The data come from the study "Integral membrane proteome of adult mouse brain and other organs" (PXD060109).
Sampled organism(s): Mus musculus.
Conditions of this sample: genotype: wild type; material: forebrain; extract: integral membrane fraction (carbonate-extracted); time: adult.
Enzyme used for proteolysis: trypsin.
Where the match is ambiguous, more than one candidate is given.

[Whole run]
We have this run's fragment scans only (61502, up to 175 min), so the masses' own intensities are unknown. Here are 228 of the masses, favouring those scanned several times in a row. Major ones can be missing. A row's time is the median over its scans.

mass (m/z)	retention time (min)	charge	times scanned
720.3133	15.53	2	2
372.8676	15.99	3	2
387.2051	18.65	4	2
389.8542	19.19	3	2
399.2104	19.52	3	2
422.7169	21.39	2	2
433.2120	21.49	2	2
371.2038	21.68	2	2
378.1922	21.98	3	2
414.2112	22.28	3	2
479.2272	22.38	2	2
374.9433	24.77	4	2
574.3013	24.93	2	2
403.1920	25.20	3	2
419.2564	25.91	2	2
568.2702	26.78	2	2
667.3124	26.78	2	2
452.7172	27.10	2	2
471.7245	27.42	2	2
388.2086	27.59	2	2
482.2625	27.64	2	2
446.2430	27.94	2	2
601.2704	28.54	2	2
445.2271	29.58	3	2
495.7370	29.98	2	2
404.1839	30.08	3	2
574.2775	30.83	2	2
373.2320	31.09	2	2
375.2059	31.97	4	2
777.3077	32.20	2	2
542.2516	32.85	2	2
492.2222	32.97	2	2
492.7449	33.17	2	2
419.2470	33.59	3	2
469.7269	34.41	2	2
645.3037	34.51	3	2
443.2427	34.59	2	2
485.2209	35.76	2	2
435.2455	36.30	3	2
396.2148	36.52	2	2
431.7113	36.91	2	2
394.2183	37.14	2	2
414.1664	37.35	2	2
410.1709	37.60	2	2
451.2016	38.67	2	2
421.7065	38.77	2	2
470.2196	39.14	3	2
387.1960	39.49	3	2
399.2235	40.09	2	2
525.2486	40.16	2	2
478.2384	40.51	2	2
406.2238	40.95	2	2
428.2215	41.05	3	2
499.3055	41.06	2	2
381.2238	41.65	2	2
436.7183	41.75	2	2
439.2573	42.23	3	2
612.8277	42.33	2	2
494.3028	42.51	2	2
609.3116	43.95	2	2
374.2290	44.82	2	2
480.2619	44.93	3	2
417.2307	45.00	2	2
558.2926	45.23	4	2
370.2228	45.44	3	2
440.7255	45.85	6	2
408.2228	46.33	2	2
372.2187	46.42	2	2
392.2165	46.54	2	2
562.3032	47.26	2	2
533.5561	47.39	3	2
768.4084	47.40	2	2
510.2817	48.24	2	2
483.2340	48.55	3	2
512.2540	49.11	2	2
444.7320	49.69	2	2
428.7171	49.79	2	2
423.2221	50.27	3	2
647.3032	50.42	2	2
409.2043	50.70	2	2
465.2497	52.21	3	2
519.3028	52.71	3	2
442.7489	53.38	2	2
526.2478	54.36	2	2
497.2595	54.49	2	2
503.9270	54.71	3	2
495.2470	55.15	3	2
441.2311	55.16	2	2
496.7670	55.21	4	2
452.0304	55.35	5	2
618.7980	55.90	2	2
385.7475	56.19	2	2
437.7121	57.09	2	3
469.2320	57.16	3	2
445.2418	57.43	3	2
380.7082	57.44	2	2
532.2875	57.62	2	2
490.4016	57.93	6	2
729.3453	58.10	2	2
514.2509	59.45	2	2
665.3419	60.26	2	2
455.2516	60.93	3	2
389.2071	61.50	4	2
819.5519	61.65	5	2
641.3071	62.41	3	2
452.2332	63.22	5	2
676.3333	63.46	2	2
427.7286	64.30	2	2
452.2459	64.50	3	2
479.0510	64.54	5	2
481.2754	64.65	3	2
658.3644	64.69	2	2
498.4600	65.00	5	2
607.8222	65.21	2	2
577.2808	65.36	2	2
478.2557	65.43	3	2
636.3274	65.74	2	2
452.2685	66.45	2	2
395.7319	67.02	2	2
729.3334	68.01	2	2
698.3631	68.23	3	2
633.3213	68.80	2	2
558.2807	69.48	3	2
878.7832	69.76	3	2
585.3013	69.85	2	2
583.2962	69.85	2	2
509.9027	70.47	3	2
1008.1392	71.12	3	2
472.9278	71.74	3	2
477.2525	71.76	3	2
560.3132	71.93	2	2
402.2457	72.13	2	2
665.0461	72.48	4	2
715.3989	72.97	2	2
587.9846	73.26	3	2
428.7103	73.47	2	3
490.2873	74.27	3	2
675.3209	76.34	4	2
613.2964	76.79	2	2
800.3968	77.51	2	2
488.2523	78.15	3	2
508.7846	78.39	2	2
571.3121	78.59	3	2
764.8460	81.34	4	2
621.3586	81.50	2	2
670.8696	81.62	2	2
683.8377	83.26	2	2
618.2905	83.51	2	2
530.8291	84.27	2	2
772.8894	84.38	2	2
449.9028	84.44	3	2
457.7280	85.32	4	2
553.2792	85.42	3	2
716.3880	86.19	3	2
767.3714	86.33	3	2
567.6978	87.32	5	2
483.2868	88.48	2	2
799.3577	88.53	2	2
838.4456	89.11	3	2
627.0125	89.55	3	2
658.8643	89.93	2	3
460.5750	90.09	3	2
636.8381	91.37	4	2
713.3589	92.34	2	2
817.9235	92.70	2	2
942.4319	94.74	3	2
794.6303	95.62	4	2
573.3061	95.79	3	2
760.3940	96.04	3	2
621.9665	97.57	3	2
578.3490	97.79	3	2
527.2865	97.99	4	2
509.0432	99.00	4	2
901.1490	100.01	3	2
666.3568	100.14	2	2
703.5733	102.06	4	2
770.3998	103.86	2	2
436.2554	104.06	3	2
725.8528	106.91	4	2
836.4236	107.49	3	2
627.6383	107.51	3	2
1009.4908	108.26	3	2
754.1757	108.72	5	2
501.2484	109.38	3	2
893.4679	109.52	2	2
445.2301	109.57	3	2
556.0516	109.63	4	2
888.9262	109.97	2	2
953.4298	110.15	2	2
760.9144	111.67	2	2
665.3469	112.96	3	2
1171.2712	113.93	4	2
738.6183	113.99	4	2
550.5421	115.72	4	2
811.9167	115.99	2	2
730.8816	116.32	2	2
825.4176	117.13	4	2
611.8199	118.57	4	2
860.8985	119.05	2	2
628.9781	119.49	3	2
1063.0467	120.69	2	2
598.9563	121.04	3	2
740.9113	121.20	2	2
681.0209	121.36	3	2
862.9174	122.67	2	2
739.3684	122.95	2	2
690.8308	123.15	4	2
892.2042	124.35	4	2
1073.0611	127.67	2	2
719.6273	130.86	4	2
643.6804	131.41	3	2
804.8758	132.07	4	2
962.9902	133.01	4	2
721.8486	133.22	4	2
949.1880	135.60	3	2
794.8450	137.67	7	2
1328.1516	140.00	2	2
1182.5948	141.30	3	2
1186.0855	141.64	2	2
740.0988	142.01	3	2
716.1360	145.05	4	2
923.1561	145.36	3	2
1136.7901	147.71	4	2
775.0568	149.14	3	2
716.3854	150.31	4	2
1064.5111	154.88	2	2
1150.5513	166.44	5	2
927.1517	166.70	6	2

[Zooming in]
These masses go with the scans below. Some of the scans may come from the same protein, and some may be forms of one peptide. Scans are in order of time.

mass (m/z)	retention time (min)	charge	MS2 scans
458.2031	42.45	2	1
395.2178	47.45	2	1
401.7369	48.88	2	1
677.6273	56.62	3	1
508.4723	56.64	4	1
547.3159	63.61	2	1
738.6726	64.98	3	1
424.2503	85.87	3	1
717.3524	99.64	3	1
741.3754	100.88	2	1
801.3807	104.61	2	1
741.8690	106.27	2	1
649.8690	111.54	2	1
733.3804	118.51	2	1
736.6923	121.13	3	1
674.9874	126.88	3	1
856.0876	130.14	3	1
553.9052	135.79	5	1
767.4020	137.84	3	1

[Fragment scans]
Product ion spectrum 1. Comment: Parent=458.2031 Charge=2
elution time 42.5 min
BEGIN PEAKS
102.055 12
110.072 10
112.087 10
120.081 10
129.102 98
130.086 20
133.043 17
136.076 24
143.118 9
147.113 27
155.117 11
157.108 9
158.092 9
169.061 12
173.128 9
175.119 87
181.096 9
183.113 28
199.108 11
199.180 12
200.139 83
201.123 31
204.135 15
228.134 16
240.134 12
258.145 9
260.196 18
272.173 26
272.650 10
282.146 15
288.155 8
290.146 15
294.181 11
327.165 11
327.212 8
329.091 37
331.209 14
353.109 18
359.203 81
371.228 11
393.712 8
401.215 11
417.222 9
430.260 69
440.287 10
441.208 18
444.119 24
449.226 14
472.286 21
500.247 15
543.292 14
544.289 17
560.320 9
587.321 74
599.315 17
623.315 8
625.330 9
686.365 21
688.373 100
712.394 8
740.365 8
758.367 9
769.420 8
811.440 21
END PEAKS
Likeliest peptide: [Gln->pyro-Glu]-QGC[Carbamidomethyl]DISPR, 0.99
Assignments:
175.119 y1
272.173 y2
359.203 y3
472.286 y4
587.321 y5
169.061 b2
329.091 b3
444.119 b4
157.108 y1-H2O
158.092 y1-NH3
228.134 y4-NH3(2+)
112.087 immonium R-NH3
133.043 immonium C(cam)

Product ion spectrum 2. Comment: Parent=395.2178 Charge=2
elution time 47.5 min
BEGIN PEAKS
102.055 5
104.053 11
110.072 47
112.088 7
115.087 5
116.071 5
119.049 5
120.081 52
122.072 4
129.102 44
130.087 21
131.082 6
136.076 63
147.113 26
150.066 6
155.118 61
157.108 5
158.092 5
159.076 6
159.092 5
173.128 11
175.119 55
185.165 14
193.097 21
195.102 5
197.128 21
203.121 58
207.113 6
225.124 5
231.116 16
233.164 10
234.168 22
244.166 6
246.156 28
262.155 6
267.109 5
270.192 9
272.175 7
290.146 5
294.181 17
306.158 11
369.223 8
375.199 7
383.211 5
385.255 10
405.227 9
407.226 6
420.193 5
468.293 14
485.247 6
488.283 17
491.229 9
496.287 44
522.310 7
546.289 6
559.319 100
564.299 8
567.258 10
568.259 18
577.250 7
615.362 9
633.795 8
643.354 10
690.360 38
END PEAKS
Likeliest peptide: VMALEAR, 0.99
Assignments:
175.119 y1
246.156 y2
375.199 y3
488.283 y4
559.319 y5
690.360 y6
231.116 b2
157.108 y1-H2O
158.092 y1-NH3
203.121 a2
102.055 immonium E
104.053 immonium M
112.088 immonium R-NH3

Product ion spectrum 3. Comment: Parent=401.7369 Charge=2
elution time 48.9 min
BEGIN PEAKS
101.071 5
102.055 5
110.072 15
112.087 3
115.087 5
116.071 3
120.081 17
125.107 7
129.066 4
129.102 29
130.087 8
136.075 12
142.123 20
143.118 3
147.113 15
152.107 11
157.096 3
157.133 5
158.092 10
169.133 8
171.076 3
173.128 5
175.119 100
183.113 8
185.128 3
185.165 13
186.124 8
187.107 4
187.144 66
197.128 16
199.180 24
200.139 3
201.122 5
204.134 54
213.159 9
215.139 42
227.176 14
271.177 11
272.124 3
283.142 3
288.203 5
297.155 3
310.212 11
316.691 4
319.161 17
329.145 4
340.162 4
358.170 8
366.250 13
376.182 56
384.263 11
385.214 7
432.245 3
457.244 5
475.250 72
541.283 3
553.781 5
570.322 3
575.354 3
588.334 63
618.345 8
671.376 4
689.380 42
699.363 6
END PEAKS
Likeliest peptide: LTIVGDGK, 0.99
Assignments:
147.113 y1
204.134 y2
319.161 y3
376.182 y4
475.250 y5
588.334 y6
689.380 y7
215.139 b2
129.102 y1-H2O
130.087 y1-NH3
186.124 y2-H2O
187.107 y2-NH3
358.170 y4-H2O
457.244 y5-H2O
570.322 y6-H2O
671.376 y7-H2O
197.128 b2-H2O
310.212 b3-H2O
187.144 a2
157.096 int(VG)
185.165 int(IV-CO)
213.159 int(IV)
272.124 int(VGD)
329.145 int(VGDG)

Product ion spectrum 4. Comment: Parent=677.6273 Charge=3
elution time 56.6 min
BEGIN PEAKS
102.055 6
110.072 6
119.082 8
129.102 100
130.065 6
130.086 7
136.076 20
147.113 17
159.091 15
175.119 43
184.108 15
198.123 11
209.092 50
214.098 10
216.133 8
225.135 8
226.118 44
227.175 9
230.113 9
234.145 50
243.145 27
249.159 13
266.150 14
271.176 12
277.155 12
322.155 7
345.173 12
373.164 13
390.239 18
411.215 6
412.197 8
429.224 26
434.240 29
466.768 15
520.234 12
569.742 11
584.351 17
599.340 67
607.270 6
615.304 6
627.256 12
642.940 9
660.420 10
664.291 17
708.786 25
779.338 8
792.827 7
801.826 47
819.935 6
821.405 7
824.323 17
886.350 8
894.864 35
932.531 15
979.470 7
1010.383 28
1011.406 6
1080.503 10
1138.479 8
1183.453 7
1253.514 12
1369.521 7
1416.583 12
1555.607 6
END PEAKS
Likeliest peptide: NKWWYDKGEC[Carbamidomethyl]GSGGGDSK, 0.99
Assignments:
147.113 y1
234.145 y2
520.234 y6
607.270 y7
664.291 y8
824.323 y9
1010.383 y11
1138.479 y12
569.742 y12(2+)
1253.514 y13
627.256 y13(2+)
1416.583 y14
708.786 y14(2+)
801.826 y15(2+)
894.864 y16(2+)
243.145 b2
429.224 b3
615.304 b4
129.102 y1-H2O
130.086 y1-NH3
216.133 y2-H2O
792.827 y15-H2O(2+)
886.350 y16-NH3(2+)
225.135 b2-H2O
226.118 b2-NH3
411.215 b3-H2O
412.197 b3-NH3
345.173 int(WW-CO)
373.164 int(WW)
102.055 immonium E
136.076 immonium Y
159.091 immonium W

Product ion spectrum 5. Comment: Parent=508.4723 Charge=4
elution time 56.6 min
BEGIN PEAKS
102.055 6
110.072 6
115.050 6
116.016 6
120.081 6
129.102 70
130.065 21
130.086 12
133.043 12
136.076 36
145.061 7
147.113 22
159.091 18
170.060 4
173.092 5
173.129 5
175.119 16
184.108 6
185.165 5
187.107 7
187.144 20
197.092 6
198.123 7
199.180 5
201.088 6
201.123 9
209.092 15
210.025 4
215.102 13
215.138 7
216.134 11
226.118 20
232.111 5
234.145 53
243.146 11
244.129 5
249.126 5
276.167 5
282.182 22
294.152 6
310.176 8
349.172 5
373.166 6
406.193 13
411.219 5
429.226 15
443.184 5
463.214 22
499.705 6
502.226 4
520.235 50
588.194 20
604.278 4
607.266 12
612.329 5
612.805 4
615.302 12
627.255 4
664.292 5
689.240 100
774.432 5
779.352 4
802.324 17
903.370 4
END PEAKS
The same neutral mass as scan 4, in a different charge state and at about the same time. Shared peaks include scan 4's b3, b4, y1, y2, y6, y7, y8 and y13(2+).
Likeliest peptide: NKWWYDKGEC[Carbamidomethyl]GSGGGDSK, 0.99
Assignments:
147.113 y1
234.145 y2
349.172 y3
406.193 y4
463.214 y5
232.111 y5(2+)
520.235 y6
607.266 y7
664.292 y8
627.255 y13(2+)
243.146 b2
429.226 b3
615.302 b4
604.278 b9(2+)
129.102 y1-H2O
130.086 y1-NH3
216.134 y2-H2O
502.226 y6-H2O
226.118 b2-NH3
411.219 b3-H2O
115.050 int(GG)
145.061 int(GS)
244.129 int(DK)
373.166 int(WW)
102.055 immonium E
133.043 immonium C(cam)
136.076 immonium Y
159.091 immonium W

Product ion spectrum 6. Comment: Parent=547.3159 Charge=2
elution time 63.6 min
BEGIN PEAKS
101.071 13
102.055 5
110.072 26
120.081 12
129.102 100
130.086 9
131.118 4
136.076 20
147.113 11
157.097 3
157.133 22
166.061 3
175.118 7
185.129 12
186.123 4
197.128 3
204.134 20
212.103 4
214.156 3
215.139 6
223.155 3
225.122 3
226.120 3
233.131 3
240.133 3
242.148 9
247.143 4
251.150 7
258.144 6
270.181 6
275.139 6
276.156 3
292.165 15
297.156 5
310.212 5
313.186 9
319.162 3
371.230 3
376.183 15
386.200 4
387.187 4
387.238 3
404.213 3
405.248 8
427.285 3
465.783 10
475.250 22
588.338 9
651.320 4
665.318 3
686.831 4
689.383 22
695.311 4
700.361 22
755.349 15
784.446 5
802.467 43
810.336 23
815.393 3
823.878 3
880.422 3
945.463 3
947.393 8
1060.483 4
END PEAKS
Relative to scan 3, the neutral mass is about 291.16 Da heavier. The peaks in common include that scan's y1, y2, y3, y4, y5, y6 and y7.
Likeliest peptide: YKLTIVGDGK, 0.99
Assignments:
147.113 y1
204.134 y2
319.162 y3
376.183 y4
475.250 y5
588.338 y6
689.383 y7
802.467 y8
465.783 y9(2+)
292.165 b2
405.248 b3
129.102 y1-H2O
130.086 y1-NH3
186.123 y2-H2O
275.139 b2-NH3
387.238 b3-H2O
270.181 int(IVG)
371.230 int(TIVG)
136.076 immonium Y

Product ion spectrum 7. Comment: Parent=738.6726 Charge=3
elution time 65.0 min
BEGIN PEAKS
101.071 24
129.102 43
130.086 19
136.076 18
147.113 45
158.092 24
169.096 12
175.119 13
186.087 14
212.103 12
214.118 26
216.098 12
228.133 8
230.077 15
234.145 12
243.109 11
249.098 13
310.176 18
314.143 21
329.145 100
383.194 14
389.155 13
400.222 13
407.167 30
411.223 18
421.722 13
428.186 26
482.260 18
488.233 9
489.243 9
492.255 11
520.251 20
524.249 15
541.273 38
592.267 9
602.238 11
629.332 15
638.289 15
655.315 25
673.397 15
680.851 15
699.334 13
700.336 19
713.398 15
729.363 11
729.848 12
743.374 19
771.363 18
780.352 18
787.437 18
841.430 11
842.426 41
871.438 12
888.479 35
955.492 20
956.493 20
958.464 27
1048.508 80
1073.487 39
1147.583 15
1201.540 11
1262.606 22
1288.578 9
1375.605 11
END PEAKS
Likeliest peptide: NAQNINPSSSQN[Deamidated]SQNFATYK, 0.98
Assignments:
147.113 y1
310.176 y2
411.223 y3
482.260 y4
629.332 y5
743.374 y6
871.438 y7
958.464 y8
1073.487 y9
1201.540 y10
1288.578 y11
1375.605 y12
780.352 y14(2+)
186.087 b2
314.143 b3
428.186 b4
541.273 b5
655.315 b6
129.102 y1-H2O
130.086 y1-NH3
592.267 y10-H2O(2+)
524.249 b5-NH3
638.289 b6-NH3
158.092 a2
602.238 int(PSSSQN[Deamidated])
101.071 immonium Q
136.076 immonium Y

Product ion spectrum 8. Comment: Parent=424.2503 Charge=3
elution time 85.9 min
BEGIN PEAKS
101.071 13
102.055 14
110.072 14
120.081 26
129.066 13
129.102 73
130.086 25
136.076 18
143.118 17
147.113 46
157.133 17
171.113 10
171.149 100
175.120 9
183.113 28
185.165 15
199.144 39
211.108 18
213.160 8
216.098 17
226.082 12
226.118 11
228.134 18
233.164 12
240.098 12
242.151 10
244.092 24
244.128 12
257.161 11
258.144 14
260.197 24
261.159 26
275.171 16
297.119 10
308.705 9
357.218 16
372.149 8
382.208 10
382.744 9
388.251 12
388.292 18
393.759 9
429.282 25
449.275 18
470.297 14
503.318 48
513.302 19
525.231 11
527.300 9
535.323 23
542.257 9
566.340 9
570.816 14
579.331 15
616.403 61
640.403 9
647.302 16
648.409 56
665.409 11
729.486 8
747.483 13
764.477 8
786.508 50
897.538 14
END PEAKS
Likeliest peptide: LNEQGLLDKLK, 0.99
Assignments:
147.113 y1
260.197 y2
388.292 y3
503.318 y4
616.403 y5
308.705 y5(2+)
729.486 y6
786.508 y7
393.759 y7(2+)
579.331 y10(2+)
228.134 b2
542.257 b5
129.102 y1-H2O
130.086 y1-NH3
897.538 y8-NH3
449.275 y8-NH3(2+)
513.302 y9-H2O(2+)
570.816 y10-NH3(2+)
211.108 b2-NH3
525.231 b5-NH3
372.149 int(NEQ)
470.297 int(LLDK)
101.071 immonium Q
102.055 immonium E

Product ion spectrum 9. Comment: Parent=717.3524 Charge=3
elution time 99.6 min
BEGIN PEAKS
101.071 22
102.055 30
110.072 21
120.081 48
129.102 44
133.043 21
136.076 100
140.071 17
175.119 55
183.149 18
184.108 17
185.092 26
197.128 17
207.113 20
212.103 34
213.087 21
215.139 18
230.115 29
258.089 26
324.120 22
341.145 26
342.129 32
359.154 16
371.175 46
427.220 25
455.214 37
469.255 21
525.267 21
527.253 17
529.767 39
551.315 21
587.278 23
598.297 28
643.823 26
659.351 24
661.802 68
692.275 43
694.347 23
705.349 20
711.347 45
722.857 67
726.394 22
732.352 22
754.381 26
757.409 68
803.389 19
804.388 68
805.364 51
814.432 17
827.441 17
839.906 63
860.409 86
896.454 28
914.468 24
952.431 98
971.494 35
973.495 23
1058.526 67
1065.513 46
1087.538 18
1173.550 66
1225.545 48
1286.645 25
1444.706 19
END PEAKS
Likeliest peptide: QTEIAYGTLDSGSTKEFFR, 0.99
Assignments:
175.119 y1
469.255 y3
598.297 y4
726.394 y5
827.441 y6
914.468 y7
971.494 y8
1058.526 y9
529.767 y9(2+)
1173.550 y10
587.278 y10(2+)
1286.645 y11
643.823 y11(2+)
694.347 y12(2+)
1444.706 y13
722.857 y13(2+)
804.388 y14(2+)
839.906 y15(2+)
896.454 y16(2+)
230.115 b2
359.154 b3
212.103 b2-H2O
213.087 b2-NH3
341.145 b3-H2O
342.129 b3-NH3
455.214 b4-NH3
525.267 b5-H2O
101.071 a1
711.347 p-H2O(3+)
197.128 int(TL-H2O)
215.139 int(TL)
102.055 immonium E
120.081 immonium F
136.076 immonium Y
Likely co-fragmented peptide: LPC[Carbamidomethyl]IFIC[Carbamidomethyl]ENNR [z=2] - b3 371.175, y5 692.275, y6 805.364, y7 952.431, y8 1065.513, y9 1225.545

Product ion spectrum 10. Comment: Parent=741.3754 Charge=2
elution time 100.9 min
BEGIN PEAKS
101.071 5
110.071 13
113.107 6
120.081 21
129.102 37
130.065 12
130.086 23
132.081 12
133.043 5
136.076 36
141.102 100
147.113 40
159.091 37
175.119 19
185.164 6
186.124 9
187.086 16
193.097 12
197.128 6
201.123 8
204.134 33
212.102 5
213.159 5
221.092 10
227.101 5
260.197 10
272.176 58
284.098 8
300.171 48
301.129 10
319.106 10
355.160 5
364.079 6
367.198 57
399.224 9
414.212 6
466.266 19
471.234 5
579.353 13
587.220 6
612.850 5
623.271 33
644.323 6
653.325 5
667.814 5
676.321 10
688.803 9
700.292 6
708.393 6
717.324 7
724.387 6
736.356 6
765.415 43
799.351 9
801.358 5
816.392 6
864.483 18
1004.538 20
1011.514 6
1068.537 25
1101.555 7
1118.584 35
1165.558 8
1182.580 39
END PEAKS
Likeliest peptide: IWNGM[Oxidation]VGELVYGK, 0.99
Assignments:
147.113 y1
204.134 y2
367.198 y3
466.266 y4
579.353 y5
708.393 y6
765.415 y7
864.483 y8
1011.514 y9
1068.537 y10
1182.580 y11
300.171 b2
414.212 b3
471.234 b4
129.102 y1-H2O
130.086 y1-NH3
186.124 y2-H2O
1004.538 y10-CH4SO
1118.584 y11-CH4SO
1165.558 y11-NH3
676.321 y12-NH3(2+)
272.176 a2
185.164 int(LV-CO)
193.097 int(YG-CO)
213.159 int(LV)
221.092 int(YG)
301.129 int(WN)
319.106 int(NGM[Oxidation])
399.224 int(VGEL)
136.076 immonium Y
159.091 immonium W

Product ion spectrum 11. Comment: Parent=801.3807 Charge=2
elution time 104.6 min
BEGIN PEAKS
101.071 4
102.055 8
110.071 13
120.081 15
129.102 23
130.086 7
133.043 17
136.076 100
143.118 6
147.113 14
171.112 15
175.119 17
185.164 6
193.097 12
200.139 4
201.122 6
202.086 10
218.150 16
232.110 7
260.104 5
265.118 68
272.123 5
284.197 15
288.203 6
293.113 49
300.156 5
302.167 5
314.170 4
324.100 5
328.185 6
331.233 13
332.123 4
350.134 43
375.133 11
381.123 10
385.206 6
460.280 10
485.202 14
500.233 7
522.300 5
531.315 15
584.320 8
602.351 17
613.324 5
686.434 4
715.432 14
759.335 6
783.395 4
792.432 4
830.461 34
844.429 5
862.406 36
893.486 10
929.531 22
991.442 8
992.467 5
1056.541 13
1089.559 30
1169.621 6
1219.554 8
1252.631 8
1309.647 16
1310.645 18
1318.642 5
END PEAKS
Likeliest peptide: YEGYC[Carbamidomethyl]VDLAAEIAK, 0.99
Assignments:
147.113 y1
218.150 y2
331.233 y3
460.280 y4
531.315 y5
602.351 y6
715.432 y7
830.461 y8
929.531 y9
1089.559 y10
1252.631 y11
1309.647 y12
293.113 b2
350.134 b3
129.102 y1-H2O
130.086 y1-NH3
200.139 y2-H2O
201.122 y2-NH3
332.123 b3-H2O
265.118 a2
232.110 int(C[Carbamidomethyl]V-CO)
260.104 int(C[Carbamidomethyl]V)
272.123 int(AAE)
300.156 int(DLA)
314.170 int(AEI)
324.100 int(YC[Carbamidomethyl])
328.185 int(VDL)
375.133 int(C[Carbamidomethyl]VD)
381.123 int(GYC[Carbamidomethyl])
385.206 int(LAAE)
102.055 immonium E
133.043 immonium C(cam)
136.076 immonium Y
1310.645 y12 M+1

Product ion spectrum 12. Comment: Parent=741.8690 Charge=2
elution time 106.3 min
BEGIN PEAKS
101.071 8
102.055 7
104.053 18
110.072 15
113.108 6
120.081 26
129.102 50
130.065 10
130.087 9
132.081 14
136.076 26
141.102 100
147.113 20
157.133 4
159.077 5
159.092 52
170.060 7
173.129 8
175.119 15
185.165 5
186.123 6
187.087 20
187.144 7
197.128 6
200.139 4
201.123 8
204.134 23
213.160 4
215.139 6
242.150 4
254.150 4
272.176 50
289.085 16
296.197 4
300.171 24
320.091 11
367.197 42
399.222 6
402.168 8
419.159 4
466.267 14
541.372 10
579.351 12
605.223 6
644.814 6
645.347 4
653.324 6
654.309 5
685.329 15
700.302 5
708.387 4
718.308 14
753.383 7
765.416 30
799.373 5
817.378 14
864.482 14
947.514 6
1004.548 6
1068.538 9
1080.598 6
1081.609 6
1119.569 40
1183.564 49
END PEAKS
Compared with scan 10, this peptide measures about 0.99 Da heavier. The peaks in common include that scan's y2, y3, y4, y5, y6, y7, y8 and y10. Moved by the same mass: that scan's y11 to 1183.564.
Likeliest peptide: IWN[Deamidated]GM[Oxidation]VGELVYGK, 0.99
Assignments:
147.113 y1
204.134 y2
367.197 y3
466.267 y4
579.351 y5
708.387 y6
765.416 y7
864.482 y8
1068.538 y10
1183.564 y11
685.329 y12(2+)
300.171 b2
129.102 y1-H2O
130.087 y1-NH3
186.123 y2-H2O
947.514 y9-CH4SO
1004.548 y10-CH4SO
1119.569 y11-CH4SO
653.324 y12-CH4SO(2+)
272.176 a2
185.165 int(LV-CO)
213.160 int(LV)
320.091 int(N[Deamidated]GM[Oxidation])
399.222 int(VGEL)
419.159 int(N[Deamidated]GM[Oxidation]V)
102.055 immonium E
104.053 immonium M
136.076 immonium Y
159.092 immonium W

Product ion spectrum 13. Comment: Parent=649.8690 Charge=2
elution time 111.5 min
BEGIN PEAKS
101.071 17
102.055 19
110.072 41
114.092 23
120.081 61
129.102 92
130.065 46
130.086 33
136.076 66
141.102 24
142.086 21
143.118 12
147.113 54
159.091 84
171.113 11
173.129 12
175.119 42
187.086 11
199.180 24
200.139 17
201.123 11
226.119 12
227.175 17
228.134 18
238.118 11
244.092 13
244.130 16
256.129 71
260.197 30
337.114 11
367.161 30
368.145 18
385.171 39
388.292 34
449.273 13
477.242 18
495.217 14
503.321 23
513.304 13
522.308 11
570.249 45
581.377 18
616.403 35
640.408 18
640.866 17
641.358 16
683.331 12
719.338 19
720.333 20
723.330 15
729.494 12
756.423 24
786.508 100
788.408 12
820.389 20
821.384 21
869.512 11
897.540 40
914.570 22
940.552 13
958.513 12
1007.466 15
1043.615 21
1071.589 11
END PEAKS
Compared with scan 8, this peptide measures about 27.99 Da heavier. Shared peaks include scan 8's y1, y2, y3, y4, y5, y6 and y7. Moved by the same mass: scan 8's b2 to 256.129, b5 to 570.249.
Likeliest peptide: [Formyl]-LNEQGLLDKLK, 0.90
Assignments:
147.113 y1
260.197 y2
388.292 y3
503.321 y4
616.403 y5
729.494 y6
786.508 y7
914.570 y8
1043.615 y9
522.308 y9(2+)
142.086 b1
256.129 b2
385.171 b3
570.249 b5
683.331 b6
129.102 y1-H2O
130.086 y1-NH3
897.540 y8-NH3
449.273 y8-NH3(2+)
513.304 y9-H2O(2+)
238.118 b2-H2O
367.161 b3-H2O
368.145 b3-NH3
495.217 b4-H2O
114.092 a1
228.134 a2
640.866 p-H2O(2+)
641.358 p-NH3(2+)
143.118 int(GL-CO)
171.113 int(GL)
199.180 int(LL-CO)
227.175 int(LL)
244.092 int(NE)
244.130 int(DK)
101.071 immonium Q
102.055 immonium E

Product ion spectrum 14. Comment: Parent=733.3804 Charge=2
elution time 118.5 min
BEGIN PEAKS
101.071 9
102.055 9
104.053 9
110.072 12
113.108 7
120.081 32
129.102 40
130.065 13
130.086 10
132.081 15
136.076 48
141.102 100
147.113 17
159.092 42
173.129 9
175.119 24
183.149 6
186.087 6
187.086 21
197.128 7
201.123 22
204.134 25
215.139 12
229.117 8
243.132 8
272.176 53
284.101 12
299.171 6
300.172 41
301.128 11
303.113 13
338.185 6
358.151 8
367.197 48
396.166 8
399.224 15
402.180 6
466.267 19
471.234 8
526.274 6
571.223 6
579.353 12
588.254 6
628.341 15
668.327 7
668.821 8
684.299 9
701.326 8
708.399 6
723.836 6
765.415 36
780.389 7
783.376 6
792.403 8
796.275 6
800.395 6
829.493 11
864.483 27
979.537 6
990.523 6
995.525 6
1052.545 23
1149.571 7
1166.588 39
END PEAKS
Against scan 10, the neutral mass is about 15.99 Da lighter. The peaks in common include scan 10's y1, y2, y3, y4, y5, y6, y7 and y8. Moved by the same mass: that scan's y9 to 995.525, y10 to 1052.545, y11 to 1166.588.
Likeliest peptide: IWNGMVGELVYGK, 0.99
Assignments:
147.113 y1
204.134 y2
367.197 y3
466.267 y4
579.353 y5
708.399 y6
765.415 y7
864.483 y8
995.525 y9
1052.545 y10
1166.588 y11
300.172 b2
471.234 b4
129.102 y1-H2O
130.086 y1-NH3
1149.571 y11-NH3
668.327 y12-NH3(2+)
272.176 a2
215.139 int(EL-CO)
243.132 int(EL)
301.128 int(WN)
303.113 int(NGM)
358.151 int(WNG)
399.224 int(VGEL)
402.180 int(NGMV)
102.055 immonium E
104.053 immonium M
136.076 immonium Y
159.092 immonium W

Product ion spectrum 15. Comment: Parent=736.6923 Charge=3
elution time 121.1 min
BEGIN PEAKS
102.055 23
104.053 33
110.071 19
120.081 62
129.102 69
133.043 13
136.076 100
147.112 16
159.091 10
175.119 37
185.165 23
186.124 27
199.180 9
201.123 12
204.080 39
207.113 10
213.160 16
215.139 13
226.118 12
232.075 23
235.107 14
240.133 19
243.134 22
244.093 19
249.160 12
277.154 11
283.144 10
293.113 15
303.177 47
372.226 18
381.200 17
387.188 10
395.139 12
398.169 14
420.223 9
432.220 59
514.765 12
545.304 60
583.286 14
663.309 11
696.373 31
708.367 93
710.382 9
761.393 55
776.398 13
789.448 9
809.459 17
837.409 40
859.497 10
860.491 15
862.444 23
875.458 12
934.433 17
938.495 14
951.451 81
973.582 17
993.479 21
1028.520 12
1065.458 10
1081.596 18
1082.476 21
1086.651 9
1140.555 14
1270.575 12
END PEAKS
Likeliest peptide: GKYAYLLESTMNEYIEQR, 0.99
Assignments:
175.119 y1
303.177 y2
432.220 y3
545.304 y4
708.367 y5
837.409 y6
951.451 y7
1270.575 y10
186.124 b2
420.223 b4
583.286 b5
696.373 b6
809.459 b7
938.495 b8
934.433 y7-NH3
1065.458 y8-NH3
283.144 b5-H2O(2+)
207.113 int(YA-CO)
215.139 int(LE-CO)
235.107 int(YA)
243.134 int(LE)
244.093 int(NE)
249.160 int(YL-CO)
277.154 int(YL)
293.113 int(EY)
398.169 int(YAY)
102.055 immonium E
104.053 immonium M
136.076 immonium Y

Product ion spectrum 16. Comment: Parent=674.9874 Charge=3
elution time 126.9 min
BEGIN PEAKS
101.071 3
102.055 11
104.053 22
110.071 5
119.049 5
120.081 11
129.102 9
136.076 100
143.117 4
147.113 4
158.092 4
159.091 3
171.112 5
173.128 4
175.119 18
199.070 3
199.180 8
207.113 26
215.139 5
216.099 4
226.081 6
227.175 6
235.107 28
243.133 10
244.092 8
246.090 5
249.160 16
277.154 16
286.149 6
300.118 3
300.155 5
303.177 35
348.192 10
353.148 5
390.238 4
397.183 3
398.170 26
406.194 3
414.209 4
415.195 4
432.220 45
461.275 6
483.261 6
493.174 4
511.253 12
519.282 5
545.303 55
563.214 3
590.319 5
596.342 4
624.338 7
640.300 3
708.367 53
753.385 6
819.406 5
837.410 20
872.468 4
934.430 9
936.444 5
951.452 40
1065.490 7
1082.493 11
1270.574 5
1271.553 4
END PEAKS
Relative to scan 15, the neutral mass is about 185.11 Da lighter. The peaks in common include scan 15's y1, y2, y3, y4, y5, y6, y7 and y10. Moved by the same mass: scan 15's b4 to 235.107 (b2 here), b5 to 398.170 (b3 here), b6 to 511.253 (b4 here), b7 to 624.338 (b5 here), b8 to 753.385 (b6 here).
Likeliest peptide: YAYLLESTMNEYIEQR, 0.99
Assignments:
175.119 y1
303.177 y2
432.220 y3
545.303 y4
708.367 y5
837.410 y6
951.452 y7
1082.493 y8
1270.574 y10
235.107 b2
398.170 b3
511.253 b4
624.338 b5
753.385 b6
158.092 y1-NH3
286.149 y2-NH3
414.209 y3-H2O
415.195 y3-NH3
819.406 y6-H2O
934.430 y7-NH3
207.113 a2
483.261 a4
596.342 a5
199.180 int(LL-CO)
215.139 int(LE-CO)
216.099 int(NE-CO)
226.081 int(NE-H2O)
227.175 int(LL)
243.133 int(LE)
244.092 int(NE)
246.090 int(MN)
249.160 int(YL-CO)
277.154 int(YL)
348.192 int(AYL)
390.238 int(YLL)
406.194 int(EYI)
461.275 int(AYLL)
519.282 int(YLLE)
101.071 immonium Q
102.055 immonium E
104.053 immonium M
136.076 immonium Y

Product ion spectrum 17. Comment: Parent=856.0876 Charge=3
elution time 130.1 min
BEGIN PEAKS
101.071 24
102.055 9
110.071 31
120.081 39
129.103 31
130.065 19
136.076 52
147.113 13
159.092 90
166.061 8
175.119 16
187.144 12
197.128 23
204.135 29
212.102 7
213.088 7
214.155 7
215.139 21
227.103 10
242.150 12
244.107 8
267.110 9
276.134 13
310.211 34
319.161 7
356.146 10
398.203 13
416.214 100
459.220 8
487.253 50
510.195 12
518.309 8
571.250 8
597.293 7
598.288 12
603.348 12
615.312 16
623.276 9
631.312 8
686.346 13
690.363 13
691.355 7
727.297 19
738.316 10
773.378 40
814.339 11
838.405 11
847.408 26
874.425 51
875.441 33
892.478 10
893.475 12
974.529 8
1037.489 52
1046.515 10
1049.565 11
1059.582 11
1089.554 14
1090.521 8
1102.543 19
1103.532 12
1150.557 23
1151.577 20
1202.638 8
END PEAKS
Likeliest peptide: ITLFQSPEEGWQLYTSAQAPDGK, 0.99
Assignments:
147.113 y1
204.135 y2
319.161 y3
416.214 y4
487.253 y5
615.312 y6
686.346 y7
773.378 y8
874.425 y9
1037.489 y10
215.139 b2
603.348 b5
1102.543 b10
129.103 y1-H2O
398.203 y4-H2O
597.293 y6-H2O
598.288 y6-NH3
197.128 b2-H2O
310.211 b3-H2O
187.144 a2
213.088 int(PD)
214.155 int(QL-CO)
227.103 int(PE)
242.150 int(QL)
244.107 int(GW)
276.134 int(FQ)
356.146 int(PEE)
101.071 immonium Q
102.055 immonium E
120.081 immonium F
136.076 immonium Y
159.092 immonium W

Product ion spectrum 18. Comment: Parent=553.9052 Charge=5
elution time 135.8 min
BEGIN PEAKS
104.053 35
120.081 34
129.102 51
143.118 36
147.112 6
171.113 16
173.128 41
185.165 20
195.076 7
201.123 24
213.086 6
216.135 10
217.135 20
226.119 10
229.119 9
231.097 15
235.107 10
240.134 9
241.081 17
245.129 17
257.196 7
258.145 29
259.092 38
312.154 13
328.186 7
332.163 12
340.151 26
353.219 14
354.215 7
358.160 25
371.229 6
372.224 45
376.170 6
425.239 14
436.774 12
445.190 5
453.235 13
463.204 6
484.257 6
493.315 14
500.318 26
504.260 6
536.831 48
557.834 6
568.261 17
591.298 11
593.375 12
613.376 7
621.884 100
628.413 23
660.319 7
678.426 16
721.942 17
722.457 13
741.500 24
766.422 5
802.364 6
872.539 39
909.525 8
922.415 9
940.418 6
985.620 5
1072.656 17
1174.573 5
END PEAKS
Likeliest peptide: EEVIDFSKPFMSLGISIMIKKPQK, 0.99
Assignments:
147.112 y1
372.224 y3
500.318 y4
628.413 y5
741.500 y6
872.539 y7
436.774 y7(2+)
985.620 y8
493.315 y8(2+)
1072.656 y9
536.831 y9(2+)
593.375 y10(2+)
621.884 y11(2+)
678.426 y12(2+)
721.942 y13(2+)
909.525 y16(2+)
259.092 b2
358.160 b3
129.102 y1-H2O
258.145 y2-NH3
354.215 y3-H2O
613.376 y11-NH3(2+)
241.081 b2-H2O
340.151 b3-H2O
453.235 b4-H2O
568.261 b5-H2O
802.364 b7-H2O
1174.573 b10-H2O
231.097 a2
143.118 int(LG-CO)
171.113 int(LG)
173.128 int(SL-CO)
201.123 int(SL)
216.135 int(SK)
217.135 int(PF-CO)
226.119 int(PQ)
229.119 int(EV)
235.107 int(FS)
245.129 int(PF)
257.196 int(KK)
328.186 int(VID)
332.163 int(MSL)
371.229 int(SLGI)
376.170 int(PFM)
463.204 int(PFMS)
104.053 immonium M
120.081 immonium F

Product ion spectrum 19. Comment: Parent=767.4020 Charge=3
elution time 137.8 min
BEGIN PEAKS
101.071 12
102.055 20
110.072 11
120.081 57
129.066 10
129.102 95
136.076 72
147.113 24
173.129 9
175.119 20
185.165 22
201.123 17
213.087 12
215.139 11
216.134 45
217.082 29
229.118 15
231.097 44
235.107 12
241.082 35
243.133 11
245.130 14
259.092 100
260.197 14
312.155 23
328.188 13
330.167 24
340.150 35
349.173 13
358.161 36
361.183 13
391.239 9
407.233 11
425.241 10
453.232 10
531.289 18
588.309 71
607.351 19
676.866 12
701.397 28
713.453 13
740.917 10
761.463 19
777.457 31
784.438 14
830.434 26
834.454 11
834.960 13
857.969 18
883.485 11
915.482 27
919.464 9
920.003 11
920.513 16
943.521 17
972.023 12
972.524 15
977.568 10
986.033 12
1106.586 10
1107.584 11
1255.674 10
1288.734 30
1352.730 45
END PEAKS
Relative to scan 18, this peptide measures about 465.31 Da lighter. Shared peaks include scan 18's b2, b3 and y1. Shifted by that mass, divided by the ion's charge: that scan's y7 to 407.233 (y3 here), y9 to 607.351 (y5 here), y16(2+) to 676.866 (y12(2+) here).
Likeliest peptide: EEVIDFSKPFMSLGISIM[Oxidation]IK, 0.99
Assignments:
147.113 y1
260.197 y2
407.233 y3
607.351 y5
777.457 y7
977.568 y9
1255.674 y11
1352.730 y12
676.866 y12(2+)
740.917 y13(2+)
784.438 y14(2+)
857.969 y15(2+)
915.482 y16(2+)
972.023 y17(2+)
259.092 b2
358.161 b3
129.102 y1-H2O
713.453 y7-CH4SO
1288.734 y12-CH4SO
883.485 y16-CH4SO(2+)
241.082 b2-H2O
340.150 b3-H2O
453.232 b4-H2O
102.055 a1
231.097 a2
330.167 a3
173.129 int(SL-CO)
201.123 int(SL)
216.134 int(SK)
229.118 int(EV)
235.107 int(FS)
245.130 int(PF)
328.188 int(VID)
120.081 immonium F
972.524 y17(2+) M+1
Likely co-fragmented peptide: C[Carbamidomethyl]SSILLHGKEQPLDEELKDAFQNAYLELGGLGER [z=5] - y1 175.119, y3 361.183, y5 531.289, y6 588.309, y7 701.397, y8 830.434, y9 943.521, y10 1106.586

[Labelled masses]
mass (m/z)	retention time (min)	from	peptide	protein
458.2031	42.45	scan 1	[Gln->pyro-Glu]-QGC[Carbamidomethyl]DISPR	Gria2 (or a close relative)
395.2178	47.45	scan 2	VMALEAR	Olfm2
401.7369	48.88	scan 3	LTIVGDGK	Gria2
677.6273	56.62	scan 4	NKWWYDKGEC[Carbamidomethyl]GSGGGDSK	Gria2
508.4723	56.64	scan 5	NKWWYDKGEC[Carbamidomethyl]GSGGGDSK	Gria2
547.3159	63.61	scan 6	YKLTIVGDGK	Gria2
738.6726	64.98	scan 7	NAQNINPSSSQN[Deamidated]SQNFATYK	Gria2
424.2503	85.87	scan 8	LNEQGLLDKLK	Gria2
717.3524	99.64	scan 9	QTEIAYGTLDSGSTKEFFR	Gria2 (or a close relative)
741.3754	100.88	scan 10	IWNGM[Oxidation]VGELVYGK	Gria2 (or a close relative)
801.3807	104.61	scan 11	YEGYC[Carbamidomethyl]VDLAAEIAK	Gria2
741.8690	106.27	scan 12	IWN[Deamidated]GM[Oxidation]VGELVYGK	Gria2 (or a close relative)
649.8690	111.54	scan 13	[Formyl]-LNEQGLLDKLK	Gria2
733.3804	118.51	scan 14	IWNGMVGELVYGK	Gria2 (or a close relative)
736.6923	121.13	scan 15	GKYAYLLESTMNEYIEQR	Gria2 (or a close relative)
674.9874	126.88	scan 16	YAYLLESTMNEYIEQR	Gria2 (or a close relative)
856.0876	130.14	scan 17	ITLFQSPEEGWQLYTSAQAPDGK	a variant or close relative of Olfm2
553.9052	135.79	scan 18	EEVIDFSKPFMSLGISIMIKKPQK	Gria2 (or a close relative)
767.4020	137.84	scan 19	EEVIDFSKPFMSLGISIM[Oxidation]IK	Gria2 (or a close relative)

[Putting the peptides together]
- Scans 1, 3, 4, 5, 6, 7, 8, 9, 10, 11, 12, 13, 14, 15, 16, 18 and 19: 13 peptides of Glutamate receptor 2 (Gria2, P23819). These scans cover residues 442-455, 461-470, 480-492, 507-530, 608-615, 663-681, 719-736, 774-802 and 851-870 of its 883 residues. 7 of the peptides could also come from a close relative.
- Scans 2 and 17: 2 peptides of Noelin-2 (Olfm2, Q8BM13) or of its close relatives.